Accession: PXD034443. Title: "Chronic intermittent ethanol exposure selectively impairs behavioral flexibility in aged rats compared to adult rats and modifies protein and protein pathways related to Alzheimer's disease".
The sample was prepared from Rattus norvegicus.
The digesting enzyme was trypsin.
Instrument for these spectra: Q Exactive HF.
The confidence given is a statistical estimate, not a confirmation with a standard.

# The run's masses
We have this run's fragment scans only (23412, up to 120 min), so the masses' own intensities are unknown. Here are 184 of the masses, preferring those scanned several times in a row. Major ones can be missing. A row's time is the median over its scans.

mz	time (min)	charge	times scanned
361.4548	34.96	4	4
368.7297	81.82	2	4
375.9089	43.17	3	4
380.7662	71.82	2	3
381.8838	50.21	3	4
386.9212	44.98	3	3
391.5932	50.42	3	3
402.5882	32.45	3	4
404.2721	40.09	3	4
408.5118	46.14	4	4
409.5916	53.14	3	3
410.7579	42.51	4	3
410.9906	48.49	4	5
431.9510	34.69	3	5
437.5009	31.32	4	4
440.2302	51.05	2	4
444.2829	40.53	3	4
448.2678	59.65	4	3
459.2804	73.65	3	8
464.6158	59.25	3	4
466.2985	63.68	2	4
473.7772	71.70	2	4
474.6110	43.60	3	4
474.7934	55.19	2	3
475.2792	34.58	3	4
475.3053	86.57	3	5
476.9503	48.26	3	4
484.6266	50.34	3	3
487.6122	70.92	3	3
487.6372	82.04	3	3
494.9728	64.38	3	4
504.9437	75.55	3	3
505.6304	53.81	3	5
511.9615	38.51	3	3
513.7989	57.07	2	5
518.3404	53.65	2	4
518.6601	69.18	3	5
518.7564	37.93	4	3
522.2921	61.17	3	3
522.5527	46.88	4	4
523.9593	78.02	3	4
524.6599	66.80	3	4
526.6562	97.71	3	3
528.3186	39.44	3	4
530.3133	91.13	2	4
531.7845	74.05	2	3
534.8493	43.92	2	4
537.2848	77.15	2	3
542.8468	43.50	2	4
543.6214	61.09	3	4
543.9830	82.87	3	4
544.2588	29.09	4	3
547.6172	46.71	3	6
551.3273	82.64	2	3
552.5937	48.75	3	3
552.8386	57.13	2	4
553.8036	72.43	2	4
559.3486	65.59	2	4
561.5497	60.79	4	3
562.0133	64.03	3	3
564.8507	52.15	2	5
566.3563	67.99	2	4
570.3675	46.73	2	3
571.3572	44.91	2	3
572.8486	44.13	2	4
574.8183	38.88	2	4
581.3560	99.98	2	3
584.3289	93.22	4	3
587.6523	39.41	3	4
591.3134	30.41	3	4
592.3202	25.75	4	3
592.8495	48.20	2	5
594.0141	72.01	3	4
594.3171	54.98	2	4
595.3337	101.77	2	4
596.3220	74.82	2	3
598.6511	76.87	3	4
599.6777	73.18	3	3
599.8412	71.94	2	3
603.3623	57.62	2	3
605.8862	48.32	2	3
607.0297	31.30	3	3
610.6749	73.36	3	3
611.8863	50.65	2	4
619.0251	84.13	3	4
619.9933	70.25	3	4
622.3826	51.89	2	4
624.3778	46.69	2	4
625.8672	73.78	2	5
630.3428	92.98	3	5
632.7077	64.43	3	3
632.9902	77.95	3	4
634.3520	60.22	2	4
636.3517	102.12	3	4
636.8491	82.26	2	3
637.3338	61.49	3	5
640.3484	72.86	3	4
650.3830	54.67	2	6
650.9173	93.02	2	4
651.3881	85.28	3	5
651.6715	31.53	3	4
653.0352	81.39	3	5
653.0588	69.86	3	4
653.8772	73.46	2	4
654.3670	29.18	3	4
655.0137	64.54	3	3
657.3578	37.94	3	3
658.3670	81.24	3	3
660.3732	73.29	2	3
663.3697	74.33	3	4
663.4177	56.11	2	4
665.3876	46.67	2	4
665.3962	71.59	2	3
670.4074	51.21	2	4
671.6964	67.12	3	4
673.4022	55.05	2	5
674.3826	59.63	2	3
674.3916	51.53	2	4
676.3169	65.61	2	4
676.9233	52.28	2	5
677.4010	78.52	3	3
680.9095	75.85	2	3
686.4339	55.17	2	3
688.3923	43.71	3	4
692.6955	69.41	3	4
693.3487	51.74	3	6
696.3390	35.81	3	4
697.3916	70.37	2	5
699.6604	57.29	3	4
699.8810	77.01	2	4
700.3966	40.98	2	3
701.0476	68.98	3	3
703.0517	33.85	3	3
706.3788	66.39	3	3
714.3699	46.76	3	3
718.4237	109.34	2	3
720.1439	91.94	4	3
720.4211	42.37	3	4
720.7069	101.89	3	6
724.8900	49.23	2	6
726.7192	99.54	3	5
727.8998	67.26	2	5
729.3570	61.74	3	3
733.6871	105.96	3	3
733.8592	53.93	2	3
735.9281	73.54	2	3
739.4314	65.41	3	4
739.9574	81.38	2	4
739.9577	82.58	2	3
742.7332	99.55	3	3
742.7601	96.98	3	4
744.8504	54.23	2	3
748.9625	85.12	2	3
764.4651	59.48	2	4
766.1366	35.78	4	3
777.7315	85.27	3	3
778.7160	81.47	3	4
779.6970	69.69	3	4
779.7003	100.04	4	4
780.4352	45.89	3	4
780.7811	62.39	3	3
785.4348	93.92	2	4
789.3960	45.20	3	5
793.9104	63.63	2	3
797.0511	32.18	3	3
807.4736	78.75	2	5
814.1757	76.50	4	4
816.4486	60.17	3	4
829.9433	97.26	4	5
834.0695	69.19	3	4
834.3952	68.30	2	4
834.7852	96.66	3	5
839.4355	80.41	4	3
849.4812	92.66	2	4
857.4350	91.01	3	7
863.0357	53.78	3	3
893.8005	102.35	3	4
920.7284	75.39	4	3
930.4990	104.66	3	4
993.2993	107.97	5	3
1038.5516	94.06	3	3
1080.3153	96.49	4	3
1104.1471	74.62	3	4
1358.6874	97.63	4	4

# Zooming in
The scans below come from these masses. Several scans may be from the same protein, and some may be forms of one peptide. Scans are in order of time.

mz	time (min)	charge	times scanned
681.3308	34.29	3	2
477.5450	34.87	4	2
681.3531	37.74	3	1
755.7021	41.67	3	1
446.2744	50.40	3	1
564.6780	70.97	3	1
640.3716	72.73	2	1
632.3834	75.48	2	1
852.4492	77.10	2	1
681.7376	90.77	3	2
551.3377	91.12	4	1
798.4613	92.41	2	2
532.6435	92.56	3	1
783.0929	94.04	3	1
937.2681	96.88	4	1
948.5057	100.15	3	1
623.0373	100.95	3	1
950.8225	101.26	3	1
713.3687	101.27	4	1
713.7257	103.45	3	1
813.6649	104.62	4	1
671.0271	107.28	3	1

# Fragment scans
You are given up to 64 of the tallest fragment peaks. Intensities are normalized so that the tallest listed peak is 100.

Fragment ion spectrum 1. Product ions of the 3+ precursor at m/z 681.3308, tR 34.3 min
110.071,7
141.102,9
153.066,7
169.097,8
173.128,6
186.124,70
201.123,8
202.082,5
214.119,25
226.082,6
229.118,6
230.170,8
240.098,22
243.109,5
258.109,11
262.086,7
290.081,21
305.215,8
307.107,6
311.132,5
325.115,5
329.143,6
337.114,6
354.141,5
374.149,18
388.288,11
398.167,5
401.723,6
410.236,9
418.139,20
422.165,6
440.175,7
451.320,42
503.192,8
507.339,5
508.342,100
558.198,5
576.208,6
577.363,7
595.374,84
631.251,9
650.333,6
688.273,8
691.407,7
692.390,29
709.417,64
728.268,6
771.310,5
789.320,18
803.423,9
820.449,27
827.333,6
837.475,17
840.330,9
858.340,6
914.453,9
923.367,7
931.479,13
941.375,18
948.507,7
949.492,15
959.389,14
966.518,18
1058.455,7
Candidate sequences:
  NVC[+57.0215]EQGTSTVEQNSGK[+304.2071] 99%
Source protein: TP53-binding protein 1 (Tp53bp1, F1M842)
Peak identities: 173.13 is int. TV-CO, 186.12 is a2, 201.12 is int. TV, 202.08 is int. NS, 214.12 is b2, 229.12 is int. VE, 240.10 is int. EQ-H2O, 243.11 is int. QN, 258.11 is int. EQ, 262.09 is int. C[+57.0215]E-CO, 290.08 is int. C[+57.0215]E, 305.22 is intact tag, 374.15 is b3, 410.24 is y5-H2O^2, 418.14 is int. C[+57.0215]EQ, 451.32 is y1, 503.19 is b4, 508.34 is y2, 577.36 is y3-H2O, 595.37 is y3, 631.25 is b5, 688.27 is b6, 691.41 is y4-H2O, 692.39 is y4-NH3, 709.42 is y4, 771.31 is b7-H2O, 789.32 is b7, 820.45 is y5-NH3, 837.48 is y5, 858.34 is b8-H2O, 948.51 is y6-H2O, 949.49 is y6-NH3, 959.39 is b9-H2O, 966.52 is y6, 1058.46 is b10-H2O

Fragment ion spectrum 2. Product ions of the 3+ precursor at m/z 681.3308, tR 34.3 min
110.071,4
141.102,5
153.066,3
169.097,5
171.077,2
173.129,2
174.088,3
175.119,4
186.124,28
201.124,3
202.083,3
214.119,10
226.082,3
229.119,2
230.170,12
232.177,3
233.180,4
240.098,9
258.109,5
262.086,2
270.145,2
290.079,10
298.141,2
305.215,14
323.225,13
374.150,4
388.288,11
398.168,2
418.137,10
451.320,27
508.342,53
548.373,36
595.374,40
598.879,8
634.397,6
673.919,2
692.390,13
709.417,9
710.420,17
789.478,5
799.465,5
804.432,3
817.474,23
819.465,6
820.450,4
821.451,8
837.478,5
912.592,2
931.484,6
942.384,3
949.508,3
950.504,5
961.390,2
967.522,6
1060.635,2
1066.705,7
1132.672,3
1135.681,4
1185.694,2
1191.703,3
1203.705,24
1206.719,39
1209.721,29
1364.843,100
Same precursor as scan 1 and at about the same time. Shared peaks include that scan's b2, b3, y1, y2, y3, y4 and y5.
Candidate sequences:
  NVC[+57.0215]EQGTSTVEQNSGK[+304.2071] 90%
Source protein: TP53-binding protein 1 (Tp53bp1, F1M842)
Peak identities: 186.12 is a2, 214.12 is b2, 305.22 is intact tag, 374.15 is b3, 418.14 is int. C[+57.0215]EQ, 451.32 is y1, 508.34 is y2, 595.37 is y3, 692.39 is y4-NH3, 709.42 is y4, 819.47 is y5-H2O, 820.45 is y5-NH3, 837.48 is y5

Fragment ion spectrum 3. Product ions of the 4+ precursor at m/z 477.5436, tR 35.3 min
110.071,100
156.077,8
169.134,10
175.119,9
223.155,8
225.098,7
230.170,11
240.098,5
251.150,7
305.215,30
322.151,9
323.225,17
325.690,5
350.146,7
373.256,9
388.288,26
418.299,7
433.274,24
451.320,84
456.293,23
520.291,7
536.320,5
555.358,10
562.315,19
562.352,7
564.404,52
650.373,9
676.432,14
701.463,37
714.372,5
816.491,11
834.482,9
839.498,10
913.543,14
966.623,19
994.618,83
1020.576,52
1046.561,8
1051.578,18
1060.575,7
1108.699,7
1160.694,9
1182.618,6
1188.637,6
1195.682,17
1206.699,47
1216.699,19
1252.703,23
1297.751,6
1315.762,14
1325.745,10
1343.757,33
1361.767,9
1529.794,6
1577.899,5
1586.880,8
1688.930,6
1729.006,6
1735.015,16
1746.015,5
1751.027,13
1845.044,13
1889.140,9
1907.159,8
Candidate sequences:
  [+304.2071]-QEK[+304.2071]PN[+0.9840]HIK[+304.2071] 99%
Source protein: Fatty acid CoA ligase Acsl3 (Acsl3, Q63151)
Peak identities: 110.07 is immonium H, 223.16 is int. HI-CO, 251.15 is int. HI, 305.22 is intact tag, 350.15 is int. PN[+0.9840]H, 433.27 is b1, 451.32 is y1, 562.32 is b2, 562.35 is int. EK[+304.2071], 564.40 is y2, 701.46 is y3, 816.49 is y4, 913.54 is y5, 966.62 is a3, 994.62 is b3, 1206.70 is b5, 1315.76 is a6, 1325.75 is b6-H2O, 1343.76 is b6, 1907.16 is parent

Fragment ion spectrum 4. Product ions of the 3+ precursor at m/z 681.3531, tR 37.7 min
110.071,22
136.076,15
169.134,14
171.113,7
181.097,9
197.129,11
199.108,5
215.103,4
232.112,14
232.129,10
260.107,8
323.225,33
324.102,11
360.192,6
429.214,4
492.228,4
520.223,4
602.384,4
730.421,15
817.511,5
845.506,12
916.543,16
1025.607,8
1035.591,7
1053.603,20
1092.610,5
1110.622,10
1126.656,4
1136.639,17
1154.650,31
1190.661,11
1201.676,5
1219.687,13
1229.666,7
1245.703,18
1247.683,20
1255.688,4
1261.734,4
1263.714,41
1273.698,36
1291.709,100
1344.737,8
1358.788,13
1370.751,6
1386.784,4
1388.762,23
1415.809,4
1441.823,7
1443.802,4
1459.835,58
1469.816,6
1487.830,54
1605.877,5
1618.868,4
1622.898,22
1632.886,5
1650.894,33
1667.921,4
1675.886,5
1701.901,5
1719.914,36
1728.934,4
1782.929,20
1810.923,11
Candidate sequences: no reliable match

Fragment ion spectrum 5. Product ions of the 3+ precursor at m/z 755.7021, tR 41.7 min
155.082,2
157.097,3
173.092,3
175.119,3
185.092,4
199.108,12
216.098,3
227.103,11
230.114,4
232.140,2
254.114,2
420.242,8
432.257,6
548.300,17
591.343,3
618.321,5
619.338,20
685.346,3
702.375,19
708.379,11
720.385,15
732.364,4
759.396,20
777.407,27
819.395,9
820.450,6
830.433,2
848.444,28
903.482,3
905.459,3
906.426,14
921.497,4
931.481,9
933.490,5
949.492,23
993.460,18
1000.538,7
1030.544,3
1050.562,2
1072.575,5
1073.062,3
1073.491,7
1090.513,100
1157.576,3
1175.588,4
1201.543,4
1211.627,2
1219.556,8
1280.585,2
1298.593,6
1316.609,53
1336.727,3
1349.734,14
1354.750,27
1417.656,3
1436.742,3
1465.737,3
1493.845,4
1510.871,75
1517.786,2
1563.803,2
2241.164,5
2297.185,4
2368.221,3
Candidate sequences:
  [+304.2071]-DQATGATPEPSSSNGESLGR 99%
Source protein: Phosphatidylinositol transfer protein, membrane-associated 2 (Pitpnm2, A0A8I6AUE0)
Peak identities: 155.08 is int. AT-H2O, 157.10 is int. PS-CO, 173.09 is int. AT, 175.12 is y1, 185.09 is int. PS, 199.11 is int. TP, 227.10 is int. PE, 230.11 is int. ATG, 232.14 is y2, 420.24 is b1, 432.26 is y4, 548.30 is b2, 591.34 is a3, 618.32 is y6, 619.34 is b3, 702.38 is b4-H2O, 720.39 is b4, 732.36 is y7, 759.40 is b5-H2O, 777.41 is b5, 819.40 is y8, 820.45 is a6, 830.43 is b6-H2O, 848.44 is b6, 906.43 is y9, 921.50 is a7, 931.48 is b7-H2O, 949.49 is b7, 993.46 is y10, 1073.49 is y11-NH3, 1090.51 is y11, 1157.58 is b9-H2O, 1175.59 is b9, 1201.54 is y12-H2O, 1219.56 is y12, 1298.59 is y13-H2O, 1316.61 is y13, 1417.66 is y14

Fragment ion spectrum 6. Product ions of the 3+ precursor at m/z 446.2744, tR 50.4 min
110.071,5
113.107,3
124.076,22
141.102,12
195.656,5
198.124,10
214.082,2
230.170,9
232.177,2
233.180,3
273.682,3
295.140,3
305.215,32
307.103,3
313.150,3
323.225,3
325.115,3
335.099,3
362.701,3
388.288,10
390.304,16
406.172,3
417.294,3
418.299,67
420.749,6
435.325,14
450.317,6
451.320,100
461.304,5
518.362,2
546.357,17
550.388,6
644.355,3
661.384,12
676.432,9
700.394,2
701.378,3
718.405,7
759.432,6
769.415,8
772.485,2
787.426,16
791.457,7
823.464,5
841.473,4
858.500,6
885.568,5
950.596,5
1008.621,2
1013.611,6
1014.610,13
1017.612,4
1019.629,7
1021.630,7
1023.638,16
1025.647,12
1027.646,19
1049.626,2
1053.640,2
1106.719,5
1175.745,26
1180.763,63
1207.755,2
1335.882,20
Candidate sequences:
  [+304.2071]-LQDGS[-18.0106]VK[+304.2071] 90%
Source protein: Protein-L-isoaspartate(D-aspartate) O-methyltransferase (Pcmt1, P22062)
Peak identities: 305.22 is intact tag, 390.30 is a1, 418.30 is b1, 451.32 is y1, 518.36 is a2, 546.36 is b2, 550.39 is y2, 644.36 is b3-NH3, 661.38 is b3, 676.43 is y4, 700.39 is b4-H2O, 701.38 is b4-NH3, 718.41 is b4, 759.43 is a5, 769.42 is b5-H2O, 787.43 is b5, 791.46 is y5

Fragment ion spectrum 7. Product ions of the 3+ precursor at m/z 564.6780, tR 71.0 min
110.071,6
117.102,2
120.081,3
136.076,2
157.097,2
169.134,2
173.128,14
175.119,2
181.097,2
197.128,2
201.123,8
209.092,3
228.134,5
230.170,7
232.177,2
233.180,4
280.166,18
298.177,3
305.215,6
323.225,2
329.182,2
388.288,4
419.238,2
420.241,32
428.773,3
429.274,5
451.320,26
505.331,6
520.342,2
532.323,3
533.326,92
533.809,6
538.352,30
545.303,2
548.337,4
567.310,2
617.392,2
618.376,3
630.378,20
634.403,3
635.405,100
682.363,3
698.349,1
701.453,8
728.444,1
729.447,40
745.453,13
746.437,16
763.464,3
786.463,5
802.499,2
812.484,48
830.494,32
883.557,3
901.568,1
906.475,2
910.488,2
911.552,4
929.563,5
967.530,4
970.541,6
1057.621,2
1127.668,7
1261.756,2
Candidate sequences:
  [+304.2071]-DIPVTVQPSK[+304.2071] 99%
Source protein: TP53-binding protein 1 (Tp53bp1, F1M842)
Peak identities: 169.13 is int. PV-CO, 173.13 is int. VT-CO, 197.13 is int. PV, 201.12 is int. VT, 228.13 is int. VQ, 280.17 is int. PVT-H2O, 298.18 is int. PVT, 305.22 is intact tag, 329.18 is int. TVQ, 420.24 is b1, 451.32 is y1, 505.33 is a2, 520.34 is y2-H2O, 533.33 is b2, 538.35 is y2, 617.39 is y3-H2O, 618.38 is y3-NH3, 630.38 is b3, 635.41 is y3, 701.45 is a4, 729.45 is b4, 745.45 is y4-H2O, 746.44 is y4-NH3, 763.46 is y4, 802.50 is a5, 812.48 is b5-H2O, 830.49 is b5, 901.57 is a6, 911.55 is b6-H2O, 929.56 is b6, 1057.62 is b7

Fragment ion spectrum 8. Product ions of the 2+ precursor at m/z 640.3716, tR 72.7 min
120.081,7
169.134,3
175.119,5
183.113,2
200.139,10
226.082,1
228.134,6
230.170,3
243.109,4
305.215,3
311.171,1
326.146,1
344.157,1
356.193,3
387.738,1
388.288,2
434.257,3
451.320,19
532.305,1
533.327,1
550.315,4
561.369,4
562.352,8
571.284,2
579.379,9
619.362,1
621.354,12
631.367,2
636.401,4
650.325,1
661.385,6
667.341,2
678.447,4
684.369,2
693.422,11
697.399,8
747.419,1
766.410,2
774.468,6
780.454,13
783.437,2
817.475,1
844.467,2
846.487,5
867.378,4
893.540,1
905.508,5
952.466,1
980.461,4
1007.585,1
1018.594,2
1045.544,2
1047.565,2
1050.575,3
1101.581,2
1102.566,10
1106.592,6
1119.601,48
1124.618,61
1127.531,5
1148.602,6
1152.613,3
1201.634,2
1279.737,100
Candidate sequences:
  [+304.2071]-EVQLMLSR 90%
Source protein: Phosphatidylinositol transfer protein, membrane-associated 2 (Pitpnm2, A0A8I6AUE0)
Peak identities: 175.12 is y1, 305.22 is intact tag, 434.26 is b1, 533.33 is b2, 619.36 is y5, 631.37 is parent-H2O^2, 661.39 is b3, 747.42 is y6, 774.47 is b4, 846.49 is y7, 905.51 is b5, 1018.59 is b6, 1279.74 is parent
Probable co-eluting peptide: [+304.2071]-GSTAPVGGGSFPNITPR [z=3] - 550.32 is b3, 621.35 is b4, 697.40 is y6, 817.48 is b6, 844.47 is y7, 1045.54 is y10, 1102.57 is y11, 1201.63 is y12

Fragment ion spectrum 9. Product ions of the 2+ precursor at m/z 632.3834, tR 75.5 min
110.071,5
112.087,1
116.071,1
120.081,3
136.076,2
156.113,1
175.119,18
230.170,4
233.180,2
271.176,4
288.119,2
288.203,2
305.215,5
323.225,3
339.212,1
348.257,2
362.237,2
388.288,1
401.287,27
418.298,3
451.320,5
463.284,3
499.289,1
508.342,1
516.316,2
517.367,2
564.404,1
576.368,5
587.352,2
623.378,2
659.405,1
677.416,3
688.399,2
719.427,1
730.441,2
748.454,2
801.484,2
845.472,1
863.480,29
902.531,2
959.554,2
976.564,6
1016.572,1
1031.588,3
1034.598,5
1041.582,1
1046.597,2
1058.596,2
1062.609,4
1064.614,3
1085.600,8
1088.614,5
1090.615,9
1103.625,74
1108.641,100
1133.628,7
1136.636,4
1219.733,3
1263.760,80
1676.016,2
Candidate sequences:
  [+304.2071]-GTLTADILR 99%
Source protein: Protein arginine methyltransferase NDUFAF7, mitochondrial (Ndufaf7, Q5XI79)
Peak identities: 112.09 is immonium R-NH3, 175.12 is y1, 271.18 is y2-NH3, 288.12 is int. TAD, 288.20 is y2, 305.22 is intact tag, 362.24 is b1, 401.29 is y3, 463.28 is b2, 499.29 is y4-NH3, 516.32 is y4, 576.37 is b3, 587.35 is y5, 623.38 is parent-H2O^2, 659.41 is b4-H2O, 677.42 is b4, 688.40 is y6, 730.44 is b5-H2O, 748.45 is b5, 801.48 is y7, 845.47 is b6-H2O, 863.48 is b6, 902.53 is y8, 976.56 is b7, 1263.76 is parent

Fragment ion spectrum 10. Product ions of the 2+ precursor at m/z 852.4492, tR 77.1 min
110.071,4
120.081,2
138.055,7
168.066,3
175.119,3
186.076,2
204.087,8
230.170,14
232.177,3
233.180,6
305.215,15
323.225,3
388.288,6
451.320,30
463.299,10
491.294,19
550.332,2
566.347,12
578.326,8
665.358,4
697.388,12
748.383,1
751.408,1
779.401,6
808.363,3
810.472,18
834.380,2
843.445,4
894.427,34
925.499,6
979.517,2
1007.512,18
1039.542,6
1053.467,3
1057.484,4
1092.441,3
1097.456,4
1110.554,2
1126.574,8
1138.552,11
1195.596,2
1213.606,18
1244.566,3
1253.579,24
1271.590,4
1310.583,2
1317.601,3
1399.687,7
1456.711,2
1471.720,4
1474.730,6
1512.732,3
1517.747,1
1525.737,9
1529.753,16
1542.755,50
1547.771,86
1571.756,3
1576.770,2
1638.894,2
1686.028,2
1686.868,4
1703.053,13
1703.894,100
Candidate sequences:
  [+304.2071]-WSSNDLMDK[+304.2071] 99%
Source protein: Phosphatidylinositol transfer protein, membrane-associated 2 (Pitpnm2, A0A8I6AUE0)
Peak identities: 305.22 is intact tag, 451.32 is y1, 463.30 is a1, 491.29 is b1, 550.33 is a2, 566.35 is y2, 578.33 is b2, 665.36 is b3, 697.39 is y3, 751.41 is a4, 779.40 is b4, 810.47 is y4, 843.45 is parent-H2O^2, 894.43 is b5, 925.50 is y5, 979.52 is a6, 1007.51 is b6, 1039.54 is y6, 1110.55 is a7, 1126.57 is y7, 1138.55 is b7, 1195.60 is y8-H2O, 1213.61 is y8, 1253.58 is b8, 1703.89 is parent

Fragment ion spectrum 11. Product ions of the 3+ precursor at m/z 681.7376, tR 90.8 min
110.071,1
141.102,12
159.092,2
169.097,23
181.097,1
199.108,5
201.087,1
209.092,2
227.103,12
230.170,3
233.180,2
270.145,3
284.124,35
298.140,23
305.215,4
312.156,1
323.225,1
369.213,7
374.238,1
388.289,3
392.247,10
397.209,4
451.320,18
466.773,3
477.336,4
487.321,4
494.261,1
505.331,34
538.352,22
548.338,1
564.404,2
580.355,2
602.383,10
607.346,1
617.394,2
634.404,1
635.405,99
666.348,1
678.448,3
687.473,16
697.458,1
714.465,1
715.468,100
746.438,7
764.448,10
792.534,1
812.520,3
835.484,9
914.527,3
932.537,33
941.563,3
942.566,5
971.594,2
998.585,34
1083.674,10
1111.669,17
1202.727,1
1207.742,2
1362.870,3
Candidate sequences:
  [+304.2071]-SLPLPEGLPAEPSK[+304.2071] 99%
Source protein: Proline-rich transmembrane protein 3 (Prrt3, D3ZWQ0)
Peak identities: 141.10 is int. PA-CO, 169.10 is int. PA, 199.11 is int. PE-CO, 201.09 is int. AE, 209.09 is int. PE-H2O, 227.10 is int. PE, 284.12 is int. PEG, 298.14 is int. PAE, 305.22 is intact tag, 392.25 is b1, 397.21 is int. LPEG, 451.32 is y1, 466.77 is y6^2, 477.34 is a2, 487.32 is b2-H2O, 494.26 is int. PLPEG, 505.33 is b2, 538.35 is y2, 602.38 is b3, 607.35 is y9-H2O^2, 617.39 is y3-H2O, 635.41 is y3, 687.47 is a4, 697.46 is b4-H2O, 715.47 is b4, 746.44 is y4-H2O, 764.45 is y4, 812.52 is b5, 835.48 is y5, 914.53 is y6-H2O, 932.54 is y6, 941.56 is b6, 998.59 is b7, 1083.67 is a8, 1111.67 is b8

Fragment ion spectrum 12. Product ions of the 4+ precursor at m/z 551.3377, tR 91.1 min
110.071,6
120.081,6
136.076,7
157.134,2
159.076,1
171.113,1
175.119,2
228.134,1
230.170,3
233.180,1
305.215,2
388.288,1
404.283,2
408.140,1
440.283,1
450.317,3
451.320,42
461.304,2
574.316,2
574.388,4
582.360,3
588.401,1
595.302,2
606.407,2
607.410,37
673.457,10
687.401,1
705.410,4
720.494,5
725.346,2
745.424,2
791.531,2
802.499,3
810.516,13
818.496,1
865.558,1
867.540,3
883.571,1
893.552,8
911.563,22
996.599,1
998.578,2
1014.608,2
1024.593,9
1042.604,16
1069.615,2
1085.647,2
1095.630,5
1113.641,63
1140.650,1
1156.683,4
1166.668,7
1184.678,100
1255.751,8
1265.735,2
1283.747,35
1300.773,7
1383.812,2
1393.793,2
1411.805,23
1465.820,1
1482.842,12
Candidate sequences:
  [+304.2071]-GVIVHTMAAVQALGVK[+304.2071] 99%
Source protein: Fatty acid CoA ligase Acsl3 (Acsl3, Q63151)
Peak identities: 110.07 is immonium H, 171.11 is int. AV, 228.13 is int. VQ, 305.22 is intact tag, 451.32 is y1, 461.30 is b2, 574.39 is b3, 607.41 is y3, 673.46 is b4, 720.49 is y4, 791.53 is y5, 810.52 is b5, 883.57 is a6, 893.55 is b6-H2O, 911.56 is b6, 1014.61 is a7, 1024.59 is b7-H2O, 1042.60 is b7, 1085.65 is a8, 1095.63 is b8-H2O, 1113.64 is b8, 1156.68 is a9, 1166.67 is b9-H2O, 1184.68 is b9, 1255.75 is a10, 1265.74 is b10-H2O, 1283.75 is b10, 1383.81 is a11, 1393.79 is b11-H2O, 1411.81 is b11, 1465.82 is b12-NH3, 1482.84 is b12

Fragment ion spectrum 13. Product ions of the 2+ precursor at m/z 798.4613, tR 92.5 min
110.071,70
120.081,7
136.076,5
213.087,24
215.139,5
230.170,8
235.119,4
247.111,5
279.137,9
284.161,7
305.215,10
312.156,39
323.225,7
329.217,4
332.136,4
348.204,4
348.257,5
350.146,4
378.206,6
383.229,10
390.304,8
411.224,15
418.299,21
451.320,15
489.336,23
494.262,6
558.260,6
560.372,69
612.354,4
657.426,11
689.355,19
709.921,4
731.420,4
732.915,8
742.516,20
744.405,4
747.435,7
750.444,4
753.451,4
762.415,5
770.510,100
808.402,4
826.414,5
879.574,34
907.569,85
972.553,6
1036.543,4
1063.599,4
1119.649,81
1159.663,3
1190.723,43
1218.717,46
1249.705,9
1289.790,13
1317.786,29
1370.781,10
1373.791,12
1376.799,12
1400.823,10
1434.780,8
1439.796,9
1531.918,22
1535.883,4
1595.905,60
Candidate sequences:
  [+304.2071]-LAAPIHPDVVM[+15.9949]L 99%
Source protein: Excitatory amino acid transporter 2 (Slc1a2, P31596)
Peak identities: 110.07 is immonium H, 213.09 is int. PD, 215.14 is y2-CH4SO, 235.12 is int. HP, 247.11 is int. VM[+15.9949], 279.14 is y2, 305.22 is intact tag, 312.16 is int. PDV, 348.20 is int. PIH, 350.15 is int. HPD, 378.21 is y3, 390.30 is a1, 411.22 is int. PDVV, 418.30 is b1, 489.34 is b2, 558.26 is int. PDVVM[+15.9949], 560.37 is b3, 657.43 is b4, 689.36 is y6, 732.92 is b11^2, 742.52 is a5, 762.42 is y7-CH4SO, 770.51 is b5, 808.40 is y7-H2O, 826.41 is y7, 879.57 is a6, 907.57 is b6, 972.55 is y9-CH4SO, 1036.54 is y9, 1119.65 is b8, 1190.72 is a9, 1218.72 is b9, 1289.79 is a10, 1317.79 is b10, 1400.82 is b11-CH4SO

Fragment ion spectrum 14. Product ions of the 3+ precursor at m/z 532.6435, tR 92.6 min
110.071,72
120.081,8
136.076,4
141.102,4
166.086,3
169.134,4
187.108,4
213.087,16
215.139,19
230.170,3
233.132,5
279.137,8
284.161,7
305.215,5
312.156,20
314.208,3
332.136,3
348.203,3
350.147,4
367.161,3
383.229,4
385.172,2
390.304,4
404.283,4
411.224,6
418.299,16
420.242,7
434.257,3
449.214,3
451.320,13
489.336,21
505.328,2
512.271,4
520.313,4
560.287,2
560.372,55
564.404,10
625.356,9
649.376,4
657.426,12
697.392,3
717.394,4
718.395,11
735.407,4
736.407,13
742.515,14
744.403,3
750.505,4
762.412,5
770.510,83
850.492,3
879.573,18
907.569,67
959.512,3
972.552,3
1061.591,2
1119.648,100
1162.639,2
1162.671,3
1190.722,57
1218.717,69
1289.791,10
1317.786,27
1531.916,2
The same neutral mass as scan 13, at another charge and at about the same time. Recurring here: that scan's b3, b4, b5, b6, b8, b9, b10 and y2.
Candidate sequences:
  [+304.2071]-LAAPIHPDVVM[+15.9949]L 99%
Source protein: Excitatory amino acid transporter 2 (Slc1a2, P31596)
Peak identities: 110.07 is immonium H, 213.09 is int. PD, 215.14 is y2-CH4SO, 279.14 is y2, 305.22 is intact tag, 312.16 is int. PDV, 314.21 is y3-CH4SO, 348.20 is int. PIH, 350.15 is int. HPD, 390.30 is a1, 411.22 is int. PDVV, 418.30 is b1, 449.21 is int. HPDV, 489.34 is b2, 560.29 is int. PIHPD, 560.37 is b3, 625.36 is y6-CH4SO, 657.43 is b4, 742.52 is a5, 762.41 is y7-CH4SO, 770.51 is b5, 879.57 is a6, 907.57 is b6, 972.55 is y9-CH4SO, 1119.65 is b8, 1190.72 is a9, 1218.72 is b9, 1289.79 is a10, 1317.79 is b10

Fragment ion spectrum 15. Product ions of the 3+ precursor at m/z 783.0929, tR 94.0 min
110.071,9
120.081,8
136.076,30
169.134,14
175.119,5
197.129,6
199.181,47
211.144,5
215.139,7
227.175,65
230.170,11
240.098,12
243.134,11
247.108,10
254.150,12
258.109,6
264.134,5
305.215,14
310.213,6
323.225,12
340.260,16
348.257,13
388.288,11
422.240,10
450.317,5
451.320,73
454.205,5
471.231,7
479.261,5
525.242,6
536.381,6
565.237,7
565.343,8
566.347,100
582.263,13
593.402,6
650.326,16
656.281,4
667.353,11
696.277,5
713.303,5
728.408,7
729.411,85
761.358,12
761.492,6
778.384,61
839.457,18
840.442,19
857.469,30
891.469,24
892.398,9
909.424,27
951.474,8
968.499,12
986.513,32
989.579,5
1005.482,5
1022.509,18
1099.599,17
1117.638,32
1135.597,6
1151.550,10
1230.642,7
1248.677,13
Candidate sequences:
  LILPVGPAGGNQMLEQYDK[+304.2071] 99%
Source protein: Protein-L-isoaspartate(D-aspartate) O-methyltransferase (Pcmt1, P22062)
Peak identities: 136.08 is immonium Y, 169.13 is int. PV-CO, 197.13 is int. PV, 199.18 is a2, 211.14 is int. LP, 215.14 is int. LE-CO, 227.18 is b2, 240.10 is int. EQ-H2O, 243.13 is int. LE, 254.15 is int. PVG, 258.11 is int. EQ, 305.22 is intact tag, 310.21 is int. LPV, 340.26 is b3, 422.24 is int. PVGPA, 451.32 is y1, 479.26 is int. PVGPAG, 525.24 is int. PAGGNQ, 536.38 is b5, 566.35 is y2, 593.40 is b6, 729.41 is y3, 761.49 is b8, 839.46 is y4-H2O, 840.44 is y4-NH3, 857.47 is y4, 968.50 is y5-H2O, 986.51 is y5, 989.58 is b11, 1099.60 is y6, 1117.64 is b12, 1230.64 is y7, 1248.68 is b13

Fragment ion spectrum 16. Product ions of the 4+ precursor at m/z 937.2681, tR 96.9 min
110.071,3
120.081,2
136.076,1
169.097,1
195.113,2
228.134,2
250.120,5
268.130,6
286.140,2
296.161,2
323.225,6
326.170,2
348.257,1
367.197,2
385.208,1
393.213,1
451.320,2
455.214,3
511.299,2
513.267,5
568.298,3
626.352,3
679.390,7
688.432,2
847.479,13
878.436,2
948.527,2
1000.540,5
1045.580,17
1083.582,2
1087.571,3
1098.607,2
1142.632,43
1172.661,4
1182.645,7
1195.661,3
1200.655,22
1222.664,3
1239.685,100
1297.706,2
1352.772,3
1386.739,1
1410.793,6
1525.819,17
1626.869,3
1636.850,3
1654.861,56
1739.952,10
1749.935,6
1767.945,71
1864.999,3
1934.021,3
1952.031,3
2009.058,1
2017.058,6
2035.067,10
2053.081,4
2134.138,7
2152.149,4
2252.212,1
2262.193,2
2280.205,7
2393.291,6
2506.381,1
Candidate sequences:
  [+304.2071]-HGLSSVDSLPLDELPSTVQLLPPPTPAPAPAPAR via the M+1 peak 99%
Source protein: Proline-rich transmembrane protein 3 (Prrt3, D3ZWQ0)
Peak identities: 110.07 is immonium H, 169.10 is int. PA, 195.11 is int. PP, 228.13 is int. VQ, 268.13 is int. PST-H2O, 286.14 is int. PST, 296.16 is int. PPT, 326.17 is int. PLD, 367.20 is int. PTPA, 385.21 is int. PSTV, 393.21 is int. PPPT, 455.21 is int. PLDE, 511.30 is y5, 513.27 is int. PSTVQ, 568.30 is int. PLDEL, 626.35 is int. PSTVQL, 679.39 is y7, 847.48 is y9, 948.53 is y10, 1000.54 is b7, 1045.58 is y11, 1087.57 is b8, 1142.63 is y12, 1172.66 is a9, 1182.65 is b9-H2O, 1200.66 is b9, 1222.66 is y13-NH3, 1239.69 is y13, 1297.71 is b10, 1352.77 is y14, 1410.79 is b11, 1525.82 is b12, 1626.87 is a13, 1636.85 is b13-H2O, 1654.86 is b13, 1739.95 is a14, 1749.94 is b14-H2O, 1767.95 is b14, 1865.00 is b15, 1934.02 is b16-H2O, 1952.03 is b16, 2035.07 is b17-H2O, 2053.08 is b17, 2134.14 is b18-H2O, 2152.15 is b18, 2252.21 is a19, 2262.19 is b19-H2O, 2280.21 is b19, 2393.29 is b20, 2506.38 is b21

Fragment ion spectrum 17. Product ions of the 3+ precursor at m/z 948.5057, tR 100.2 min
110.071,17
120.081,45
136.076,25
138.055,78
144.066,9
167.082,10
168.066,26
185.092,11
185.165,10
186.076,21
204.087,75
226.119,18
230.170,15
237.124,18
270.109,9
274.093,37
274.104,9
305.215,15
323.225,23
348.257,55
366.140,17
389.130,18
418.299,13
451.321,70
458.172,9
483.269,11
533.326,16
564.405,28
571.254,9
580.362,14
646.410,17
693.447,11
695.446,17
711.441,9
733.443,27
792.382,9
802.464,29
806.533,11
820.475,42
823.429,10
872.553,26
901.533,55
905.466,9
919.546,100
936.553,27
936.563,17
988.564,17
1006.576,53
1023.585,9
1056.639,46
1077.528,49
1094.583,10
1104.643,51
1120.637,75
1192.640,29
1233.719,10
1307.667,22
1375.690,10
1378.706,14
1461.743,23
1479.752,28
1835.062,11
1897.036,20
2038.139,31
Candidate sequences:
  [+304.2071]-LDLSSVSGEDATMLPSPQM[+15.9949]LK[+304.2071] 99%
Source protein: Phosphoinositide phospholipase C (Plch2, A0A8I6GLE1)
Peak identities: 167.08 is int. PS-H2O, 185.09 is int. PS, 226.12 is int. PQ, 274.10 is int. SGE, 305.22 is intact tag, 389.13 is int. SGED, 418.30 is b1, 451.32 is y1, 533.33 is b2, 564.41 is y2, 646.41 is b3, 711.44 is y3, 733.44 is b4, 802.46 is b5-H2O, 820.48 is b5, 872.55 is y5-CH4SO, 901.53 is b6-H2O, 919.55 is b6, 936.55 is y5, 988.56 is b7-H2O, 1006.58 is b7, 1023.59 is y6, 1056.64 is y7-CH4SO, 1120.64 is y7, 1192.64 is b9, 1233.72 is y8, 1307.67 is b10, 1378.71 is b11, 1461.74 is b12-H2O, 1479.75 is b12

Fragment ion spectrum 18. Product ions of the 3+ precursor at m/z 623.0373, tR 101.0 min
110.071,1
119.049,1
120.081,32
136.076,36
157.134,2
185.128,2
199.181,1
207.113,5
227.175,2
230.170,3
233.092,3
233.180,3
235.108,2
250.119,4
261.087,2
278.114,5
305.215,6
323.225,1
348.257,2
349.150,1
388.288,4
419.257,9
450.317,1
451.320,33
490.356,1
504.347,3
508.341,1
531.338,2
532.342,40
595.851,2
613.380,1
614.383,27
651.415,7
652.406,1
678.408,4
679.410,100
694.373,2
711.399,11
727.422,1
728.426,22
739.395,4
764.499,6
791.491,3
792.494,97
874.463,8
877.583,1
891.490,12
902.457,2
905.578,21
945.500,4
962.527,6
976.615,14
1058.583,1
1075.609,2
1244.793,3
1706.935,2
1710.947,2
Candidate sequences:
  [+304.2071]-NLFILAYNYK[+304.2071] 99%
Source protein: Fatty acid CoA ligase Acsl3 (Acsl3, Q63151)
Peak identities: 120.08 is immonium F, 136.08 is immonium Y, 157.13 is int. LA-CO, 185.13 is int. LA, 199.18 is int. IL-CO, 207.11 is int. AY-CO, 227.18 is int. IL, 235.11 is int. AY, 250.12 is int. YN-CO, 278.11 is int. YN, 305.22 is intact tag, 349.15 is int. AYN, 419.26 is b1, 451.32 is y1, 504.35 is a2, 532.34 is b2, 614.38 is y2, 651.42 is a3, 679.41 is b3, 711.40 is y3-NH3, 728.43 is y3, 764.50 is a4, 792.49 is b4, 874.46 is y4-NH3, 877.58 is a5, 891.49 is y4, 905.58 is b5, 945.50 is y5-NH3, 962.53 is y5, 976.62 is b6, 1058.58 is y6-NH3, 1075.61 is y6

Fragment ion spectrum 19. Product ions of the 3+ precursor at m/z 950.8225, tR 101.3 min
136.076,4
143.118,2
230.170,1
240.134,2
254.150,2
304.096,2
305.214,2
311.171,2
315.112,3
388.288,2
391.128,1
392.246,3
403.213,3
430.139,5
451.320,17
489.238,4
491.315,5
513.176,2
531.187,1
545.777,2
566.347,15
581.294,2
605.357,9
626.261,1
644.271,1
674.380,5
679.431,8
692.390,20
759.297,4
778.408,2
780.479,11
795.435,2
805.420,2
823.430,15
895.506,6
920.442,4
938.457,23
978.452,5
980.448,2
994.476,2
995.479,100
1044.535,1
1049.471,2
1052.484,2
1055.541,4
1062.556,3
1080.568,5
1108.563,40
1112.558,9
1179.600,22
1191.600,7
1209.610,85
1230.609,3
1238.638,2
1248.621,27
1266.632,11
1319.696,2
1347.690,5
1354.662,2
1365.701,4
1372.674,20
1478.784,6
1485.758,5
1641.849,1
Candidate sequences:
  [+304.2071]-SVNSMDGLASVLYPGC[+57.0215]DTLDK[+304.2071] 99%
Source protein: Fatty acid CoA ligase Acsl3 (Acsl3, Q63151)
Peak identities: 136.08 is immonium Y, 304.10 is int. MDG, 305.21 is intact tag, 315.11 is int. PGC[+57.0215], 391.13 is int. SMDG, 392.25 is b1, 430.14 is int. PGC[+57.0215]D, 451.32 is y1, 491.32 is b2, 531.19 is int. PGC[+57.0215]DT, 566.35 is y2, 605.36 is b3, 644.27 is int. PGC[+57.0215]DTL, 674.38 is b4-H2O, 679.43 is y3, 692.39 is b4, 780.48 is y4, 795.44 is a5, 805.42 is b5-H2O, 823.43 is b5, 895.51 is y5, 920.44 is b6-H2O, 938.46 is b6, 978.45 is b7-NH3, 995.48 is b7, 1055.54 is y6, 1080.57 is a8, 1108.56 is b8, 1112.56 is y7, 1179.60 is b9, 1191.60 is y8-H2O, 1209.61 is y8, 1238.64 is a10, 1248.62 is b10-H2O, 1266.63 is b10, 1347.69 is b11-H2O, 1354.66 is y9-H2O, 1365.70 is b11, 1372.67 is y9, 1478.78 is b12, 1485.76 is y10, 1641.85 is b13

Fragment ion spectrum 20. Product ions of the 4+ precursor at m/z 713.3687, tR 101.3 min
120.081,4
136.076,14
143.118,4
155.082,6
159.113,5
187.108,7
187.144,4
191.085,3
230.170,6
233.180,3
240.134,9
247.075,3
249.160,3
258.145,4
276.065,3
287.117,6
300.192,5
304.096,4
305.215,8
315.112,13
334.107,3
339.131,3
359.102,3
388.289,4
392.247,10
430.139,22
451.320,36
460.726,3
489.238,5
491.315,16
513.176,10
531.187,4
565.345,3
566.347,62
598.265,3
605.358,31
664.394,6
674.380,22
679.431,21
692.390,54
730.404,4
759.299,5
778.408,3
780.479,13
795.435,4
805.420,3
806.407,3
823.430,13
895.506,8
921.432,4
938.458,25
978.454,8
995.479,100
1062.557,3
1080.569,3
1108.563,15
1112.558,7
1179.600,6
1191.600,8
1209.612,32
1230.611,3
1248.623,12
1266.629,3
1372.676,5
The same neutral mass as scan 19, at another charge and at about the same time. The peaks in common include scan 19's y1, y2, y3, y4, y5, y7, y8 and y9.
Candidate sequences:
  [+304.2071]-SVNSMDGLASVLYPGC[+57.0215]DTLDK[+304.2071] 99%
Source protein: Fatty acid CoA ligase Acsl3 (Acsl3, Q63151)
Peak identities: 136.08 is immonium Y, 155.08 is int. PG, 159.11 is int. SV-CO, 187.11 is int. SV, 240.13 is int. ASV-H2O, 247.08 is int. MD, 258.15 is int. ASV, 276.07 is int. C[+57.0215]D, 300.19 is int. SVL, 304.10 is int. MDG, 305.22 is intact tag, 315.11 is int. PGC[+57.0215], 334.11 is int. SMD, 392.25 is b1, 430.14 is int. PGC[+57.0215]D, 451.32 is y1, 491.32 is b2, 531.19 is int. PGC[+57.0215]DT, 566.35 is y2, 605.36 is b3, 664.39 is a4, 674.38 is b4-H2O, 679.43 is y3, 692.39 is b4, 780.48 is y4, 795.44 is a5, 805.42 is b5-H2O, 806.41 is b5-NH3, 823.43 is b5, 895.51 is y5, 921.43 is b6-NH3, 938.46 is b6, 978.45 is b7-NH3, 995.48 is b7, 1080.57 is a8, 1108.56 is b8, 1112.56 is y7, 1179.60 is b9, 1191.60 is y8-H2O, 1209.61 is y8, 1248.62 is b10-H2O, 1266.63 is b10, 1372.68 is y9

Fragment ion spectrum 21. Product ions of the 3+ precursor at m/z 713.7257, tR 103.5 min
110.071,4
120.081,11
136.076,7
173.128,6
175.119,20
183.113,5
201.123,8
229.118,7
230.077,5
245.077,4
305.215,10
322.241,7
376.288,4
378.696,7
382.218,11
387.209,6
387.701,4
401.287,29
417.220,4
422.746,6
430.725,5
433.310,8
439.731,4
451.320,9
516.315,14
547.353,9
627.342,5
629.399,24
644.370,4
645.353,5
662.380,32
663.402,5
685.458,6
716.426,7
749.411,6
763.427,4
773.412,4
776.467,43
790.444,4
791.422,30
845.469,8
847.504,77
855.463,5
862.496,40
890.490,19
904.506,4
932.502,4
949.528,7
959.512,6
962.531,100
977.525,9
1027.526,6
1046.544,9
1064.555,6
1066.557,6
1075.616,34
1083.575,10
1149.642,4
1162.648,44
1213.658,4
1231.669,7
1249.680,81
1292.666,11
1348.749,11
Candidate sequences:
  K[+304.2071]NDEVSSLDAFLDLIR 95%
Source protein: Excitatory amino acid transporter 2 (Slc1a2, P31596)
Peak identities: 120.08 is immonium F, 173.13 is int. SL-CO, 175.12 is y1, 183.11 is int. SL-H2O, 201.12 is int. SL, 229.12 is int. EV, 230.08 is int. ND, 245.08 is int. DE, 305.22 is intact tag, 387.21 is b4-H2O^2, 387.70 is b4-NH3^2, 401.29 is y3, 516.32 is y4, 547.35 is b2, 629.40 is y5, 644.37 is b3-H2O, 645.35 is b3-NH3, 662.38 is b3, 763.43 is a4, 773.41 is b4-H2O, 776.47 is y6, 791.42 is b4, 847.50 is y7, 862.50 is a5, 890.49 is b5, 949.53 is a6, 959.51 is b6-H2O, 962.53 is y8, 977.53 is b6, 1046.54 is b7-H2O, 1064.56 is b7, 1075.62 is y9, 1162.65 is y10, 1231.67 is y11-H2O, 1249.68 is y11, 1292.67 is b9, 1348.75 is y12

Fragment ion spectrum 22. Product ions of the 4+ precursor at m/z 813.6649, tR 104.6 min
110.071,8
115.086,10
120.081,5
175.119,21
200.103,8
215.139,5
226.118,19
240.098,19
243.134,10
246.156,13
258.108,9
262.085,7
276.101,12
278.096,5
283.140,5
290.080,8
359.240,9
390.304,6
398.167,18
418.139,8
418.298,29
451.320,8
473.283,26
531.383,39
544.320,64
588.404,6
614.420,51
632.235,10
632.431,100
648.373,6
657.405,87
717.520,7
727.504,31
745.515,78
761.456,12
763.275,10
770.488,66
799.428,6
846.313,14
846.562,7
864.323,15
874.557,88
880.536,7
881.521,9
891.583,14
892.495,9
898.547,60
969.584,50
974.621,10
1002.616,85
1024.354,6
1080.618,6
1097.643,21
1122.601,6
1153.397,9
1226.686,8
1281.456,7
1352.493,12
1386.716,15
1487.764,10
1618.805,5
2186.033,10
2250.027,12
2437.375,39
Candidate sequences:
  [+304.2071]-LLTLEQPQGDSM[+15.9949]MTC[+57.0215]EQAQLLANLAR 80%
  [+304.2071]-LLTLEQPQGDSMM[+15.9949]TC[+57.0215]EQAQLLANLAR 20%
Same sequence; the site is what is uncertain.
Source protein: Catechol-O-methyltransferase domain containing 1 (Predicted), isoform CRA_b (Comtd1_predicted, A6KKT6)
Peak identities (best match): 175.12 is y1, 200.10 is int. QA, 215.14 is int. LT, 226.12 is int. QP, 240.10 is int. EQ-H2O, 243.13 is int. LE, 246.16 is y2, 258.11 is int. EQ, 262.09 is int. TC[+57.0215], 283.14 is int. PQG, 290.08 is int. C[+57.0215]E, 359.24 is y3, 390.30 is a1, 398.17 is int. PQGD, 418.14 is int. C[+57.0215]EQ, 418.30 is b1, 473.28 is y4, 531.38 is b2, 544.32 is y5, 614.42 is b3-H2O, 632.24 is int. PQGDSM[+15.9949], 632.43 is b3, 657.41 is y6, 717.52 is a4, 727.50 is b4-H2O, 745.52 is b4, 770.49 is y7, 846.56 is a5, 874.56 is b5, 881.52 is y8-NH3, 898.55 is y8, 969.58 is y9, 974.62 is a6, 1002.62 is b6, 1080.62 is y10-NH3, 1097.64 is y10, 1226.69 is y11, 1386.72 is y12, 1487.76 is y13, 1618.81 is y14, 2186.03 is y20-CH4SO, 2250.03 is y20

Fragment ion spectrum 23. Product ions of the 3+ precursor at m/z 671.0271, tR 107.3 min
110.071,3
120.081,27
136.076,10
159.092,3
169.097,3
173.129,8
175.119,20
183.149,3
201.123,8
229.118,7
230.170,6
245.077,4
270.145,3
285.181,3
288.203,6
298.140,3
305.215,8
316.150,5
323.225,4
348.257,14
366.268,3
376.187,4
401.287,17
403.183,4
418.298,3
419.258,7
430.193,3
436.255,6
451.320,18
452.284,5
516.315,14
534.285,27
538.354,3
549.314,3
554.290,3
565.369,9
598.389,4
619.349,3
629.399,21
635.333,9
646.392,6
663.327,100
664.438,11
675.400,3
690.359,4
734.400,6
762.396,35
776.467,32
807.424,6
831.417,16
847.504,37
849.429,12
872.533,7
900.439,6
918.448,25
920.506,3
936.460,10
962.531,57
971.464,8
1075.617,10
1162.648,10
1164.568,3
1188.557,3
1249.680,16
Against scan 21, the neutral mass is about 128.10 Da lighter. Recurring here: scan 21's y4, y5, y6, y7, y8, y9, y10 and y11. Moved by the same mass: that scan's b2 to 419.26 (b1 here), b3 to 534.29 (b2 here), b4 to 663.33 (b3 here), b5 to 762.40 (b4 here), b6 to 849.43 (b5 here).
Candidate sequences:
  [+304.2071]-NDEVSSLDAFLDLIR 99%
Source protein: Excitatory amino acid transporter 2 (Slc1a2, P31596)
Peak identities: 120.08 is immonium F, 173.13 is int. SL-CO, 175.12 is y1, 201.12 is int. SL, 229.12 is int. EV, 245.08 is int. DE, 288.20 is y2, 298.14 is int. EVS-H2O, 305.22 is intact tag, 316.15 is int. EVS, 376.19 is int. FLD, 401.29 is y3, 403.18 is int. EVSS, 419.26 is b1, 516.32 is y4, 534.29 is b2, 629.40 is y5, 635.33 is a3, 663.33 is b3, 734.40 is a4, 762.40 is b4, 776.47 is y6, 831.42 is b5-H2O, 847.50 is y7, 849.43 is b5, 918.45 is b6-H2O, 936.46 is b6, 962.53 is y8, 1075.62 is y9, 1162.65 is y10, 1164.57 is b8, 1249.68 is y11

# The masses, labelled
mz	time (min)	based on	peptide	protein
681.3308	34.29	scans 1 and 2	NVC[+57.0215]EQGTSTVEQNSGK[+304.2071]	Tp53bp1
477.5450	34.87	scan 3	[+304.2071]-QEK[+304.2071]PN[+0.9840]HIK[+304.2071]	Acsl3
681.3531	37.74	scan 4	unlabelled	-
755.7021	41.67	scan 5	[+304.2071]-DQATGATPEPSSSNGESLGR	Pitpnm2
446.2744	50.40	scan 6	[+304.2071]-LQDGS[-18.0106]VK[+304.2071]	Pcmt1
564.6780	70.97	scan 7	[+304.2071]-DIPVTVQPSK[+304.2071]	Tp53bp1
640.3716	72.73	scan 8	[+304.2071]-EVQLMLSR	Pitpnm2
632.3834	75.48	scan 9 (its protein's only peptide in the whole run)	[+304.2071]-GTLTADILR	Ndufaf7 (rests on one peptide)
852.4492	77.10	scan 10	[+304.2071]-WSSNDLMDK[+304.2071]	Pitpnm2
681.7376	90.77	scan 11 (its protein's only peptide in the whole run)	[+304.2071]-SLPLPEGLPAEPSK[+304.2071]	Prrt3 (rests on one peptide)
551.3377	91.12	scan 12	[+304.2071]-GVIVHTMAAVQALGVK[+304.2071]	Acsl3
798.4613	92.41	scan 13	[+304.2071]-LAAPIHPDVVM[+15.9949]L	Slc1a2
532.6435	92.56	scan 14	[+304.2071]-LAAPIHPDVVM[+15.9949]L	Slc1a2
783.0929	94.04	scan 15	LILPVGPAGGNQMLEQYDK[+304.2071]	Pcmt1
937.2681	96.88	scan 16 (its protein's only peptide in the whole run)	[+304.2071]-HGLSSVDSLPLDELPSTVQLLPPPTPAPAPAPAR via the M+1 peak	Prrt3 (rests on one peptide)
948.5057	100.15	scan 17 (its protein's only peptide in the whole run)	[+304.2071]-LDLSSVSGEDATMLPSPQM[+15.9949]LK[+304.2071]	Plch2 (rests on one peptide)
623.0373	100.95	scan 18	[+304.2071]-NLFILAYNYK[+304.2071]	Acsl3
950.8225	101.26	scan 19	[+304.2071]-SVNSMDGLASVLYPGC[+57.0215]DTLDK[+304.2071]	Acsl3
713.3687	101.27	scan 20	[+304.2071]-SVNSMDGLASVLYPGC[+57.0215]DTLDK[+304.2071]	Acsl3
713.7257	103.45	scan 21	K[+304.2071]NDEVSSLDAFLDLIR	Slc1a2
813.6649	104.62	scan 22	[+304.2071]-LLTLEQPQGDSM[+15.9949]MTC[+57.0215]EQAQLLANLAR (site uncertain)	Catechol-O-methyltransferase domain containing 1 (Predicted), isoform CRA_b (A6KKT6)
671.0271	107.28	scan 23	[+304.2071]-NDEVSSLDAFLDLIR	Slc1a2

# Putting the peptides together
- Scans 1, 2 and 7: 2 peptides of TP53-binding protein 1 (Tp53bp1, F1M842). These scans cover residues 240-249 and 1176-1191 of its 1972 residues.
- Scans 3, 12, 18, 19 and 20: 4 peptides of Fatty acid CoA ligase Acsl3 (Acsl3, Q63151). These scans cover residues 49-56, 70-90, 250-265 and 407-416 of its 720 residues.
- Scans 5, 8 and 10: 3 peptides of Phosphatidylinositol transfer protein, membrane-associated 2 (Pitpnm2, A0A8I6AUE0). These scans cover residues 248-255, 276-295 and 363-371 of its 1385 residues.
- Scans 6 and 15: 2 peptides of Protein-L-isoaspartate(D-aspartate) O-methyltransferase (Pcmt1, P22062). These scans cover residues 179-204 of its 227 residues.
- Scans 11 and 16: 2 peptides of Proline-rich transmembrane protein 3 (Prrt3, D3ZWQ0). These scans cover residues 272-285 and 918-951 of its 978 residues.
- Scans 13, 14, 21 and 23: 3 peptides of Excitatory amino acid transporter 2 (Slc1a2, P31596). These scans cover residues 66-77 and 158-173 of its 573 residues.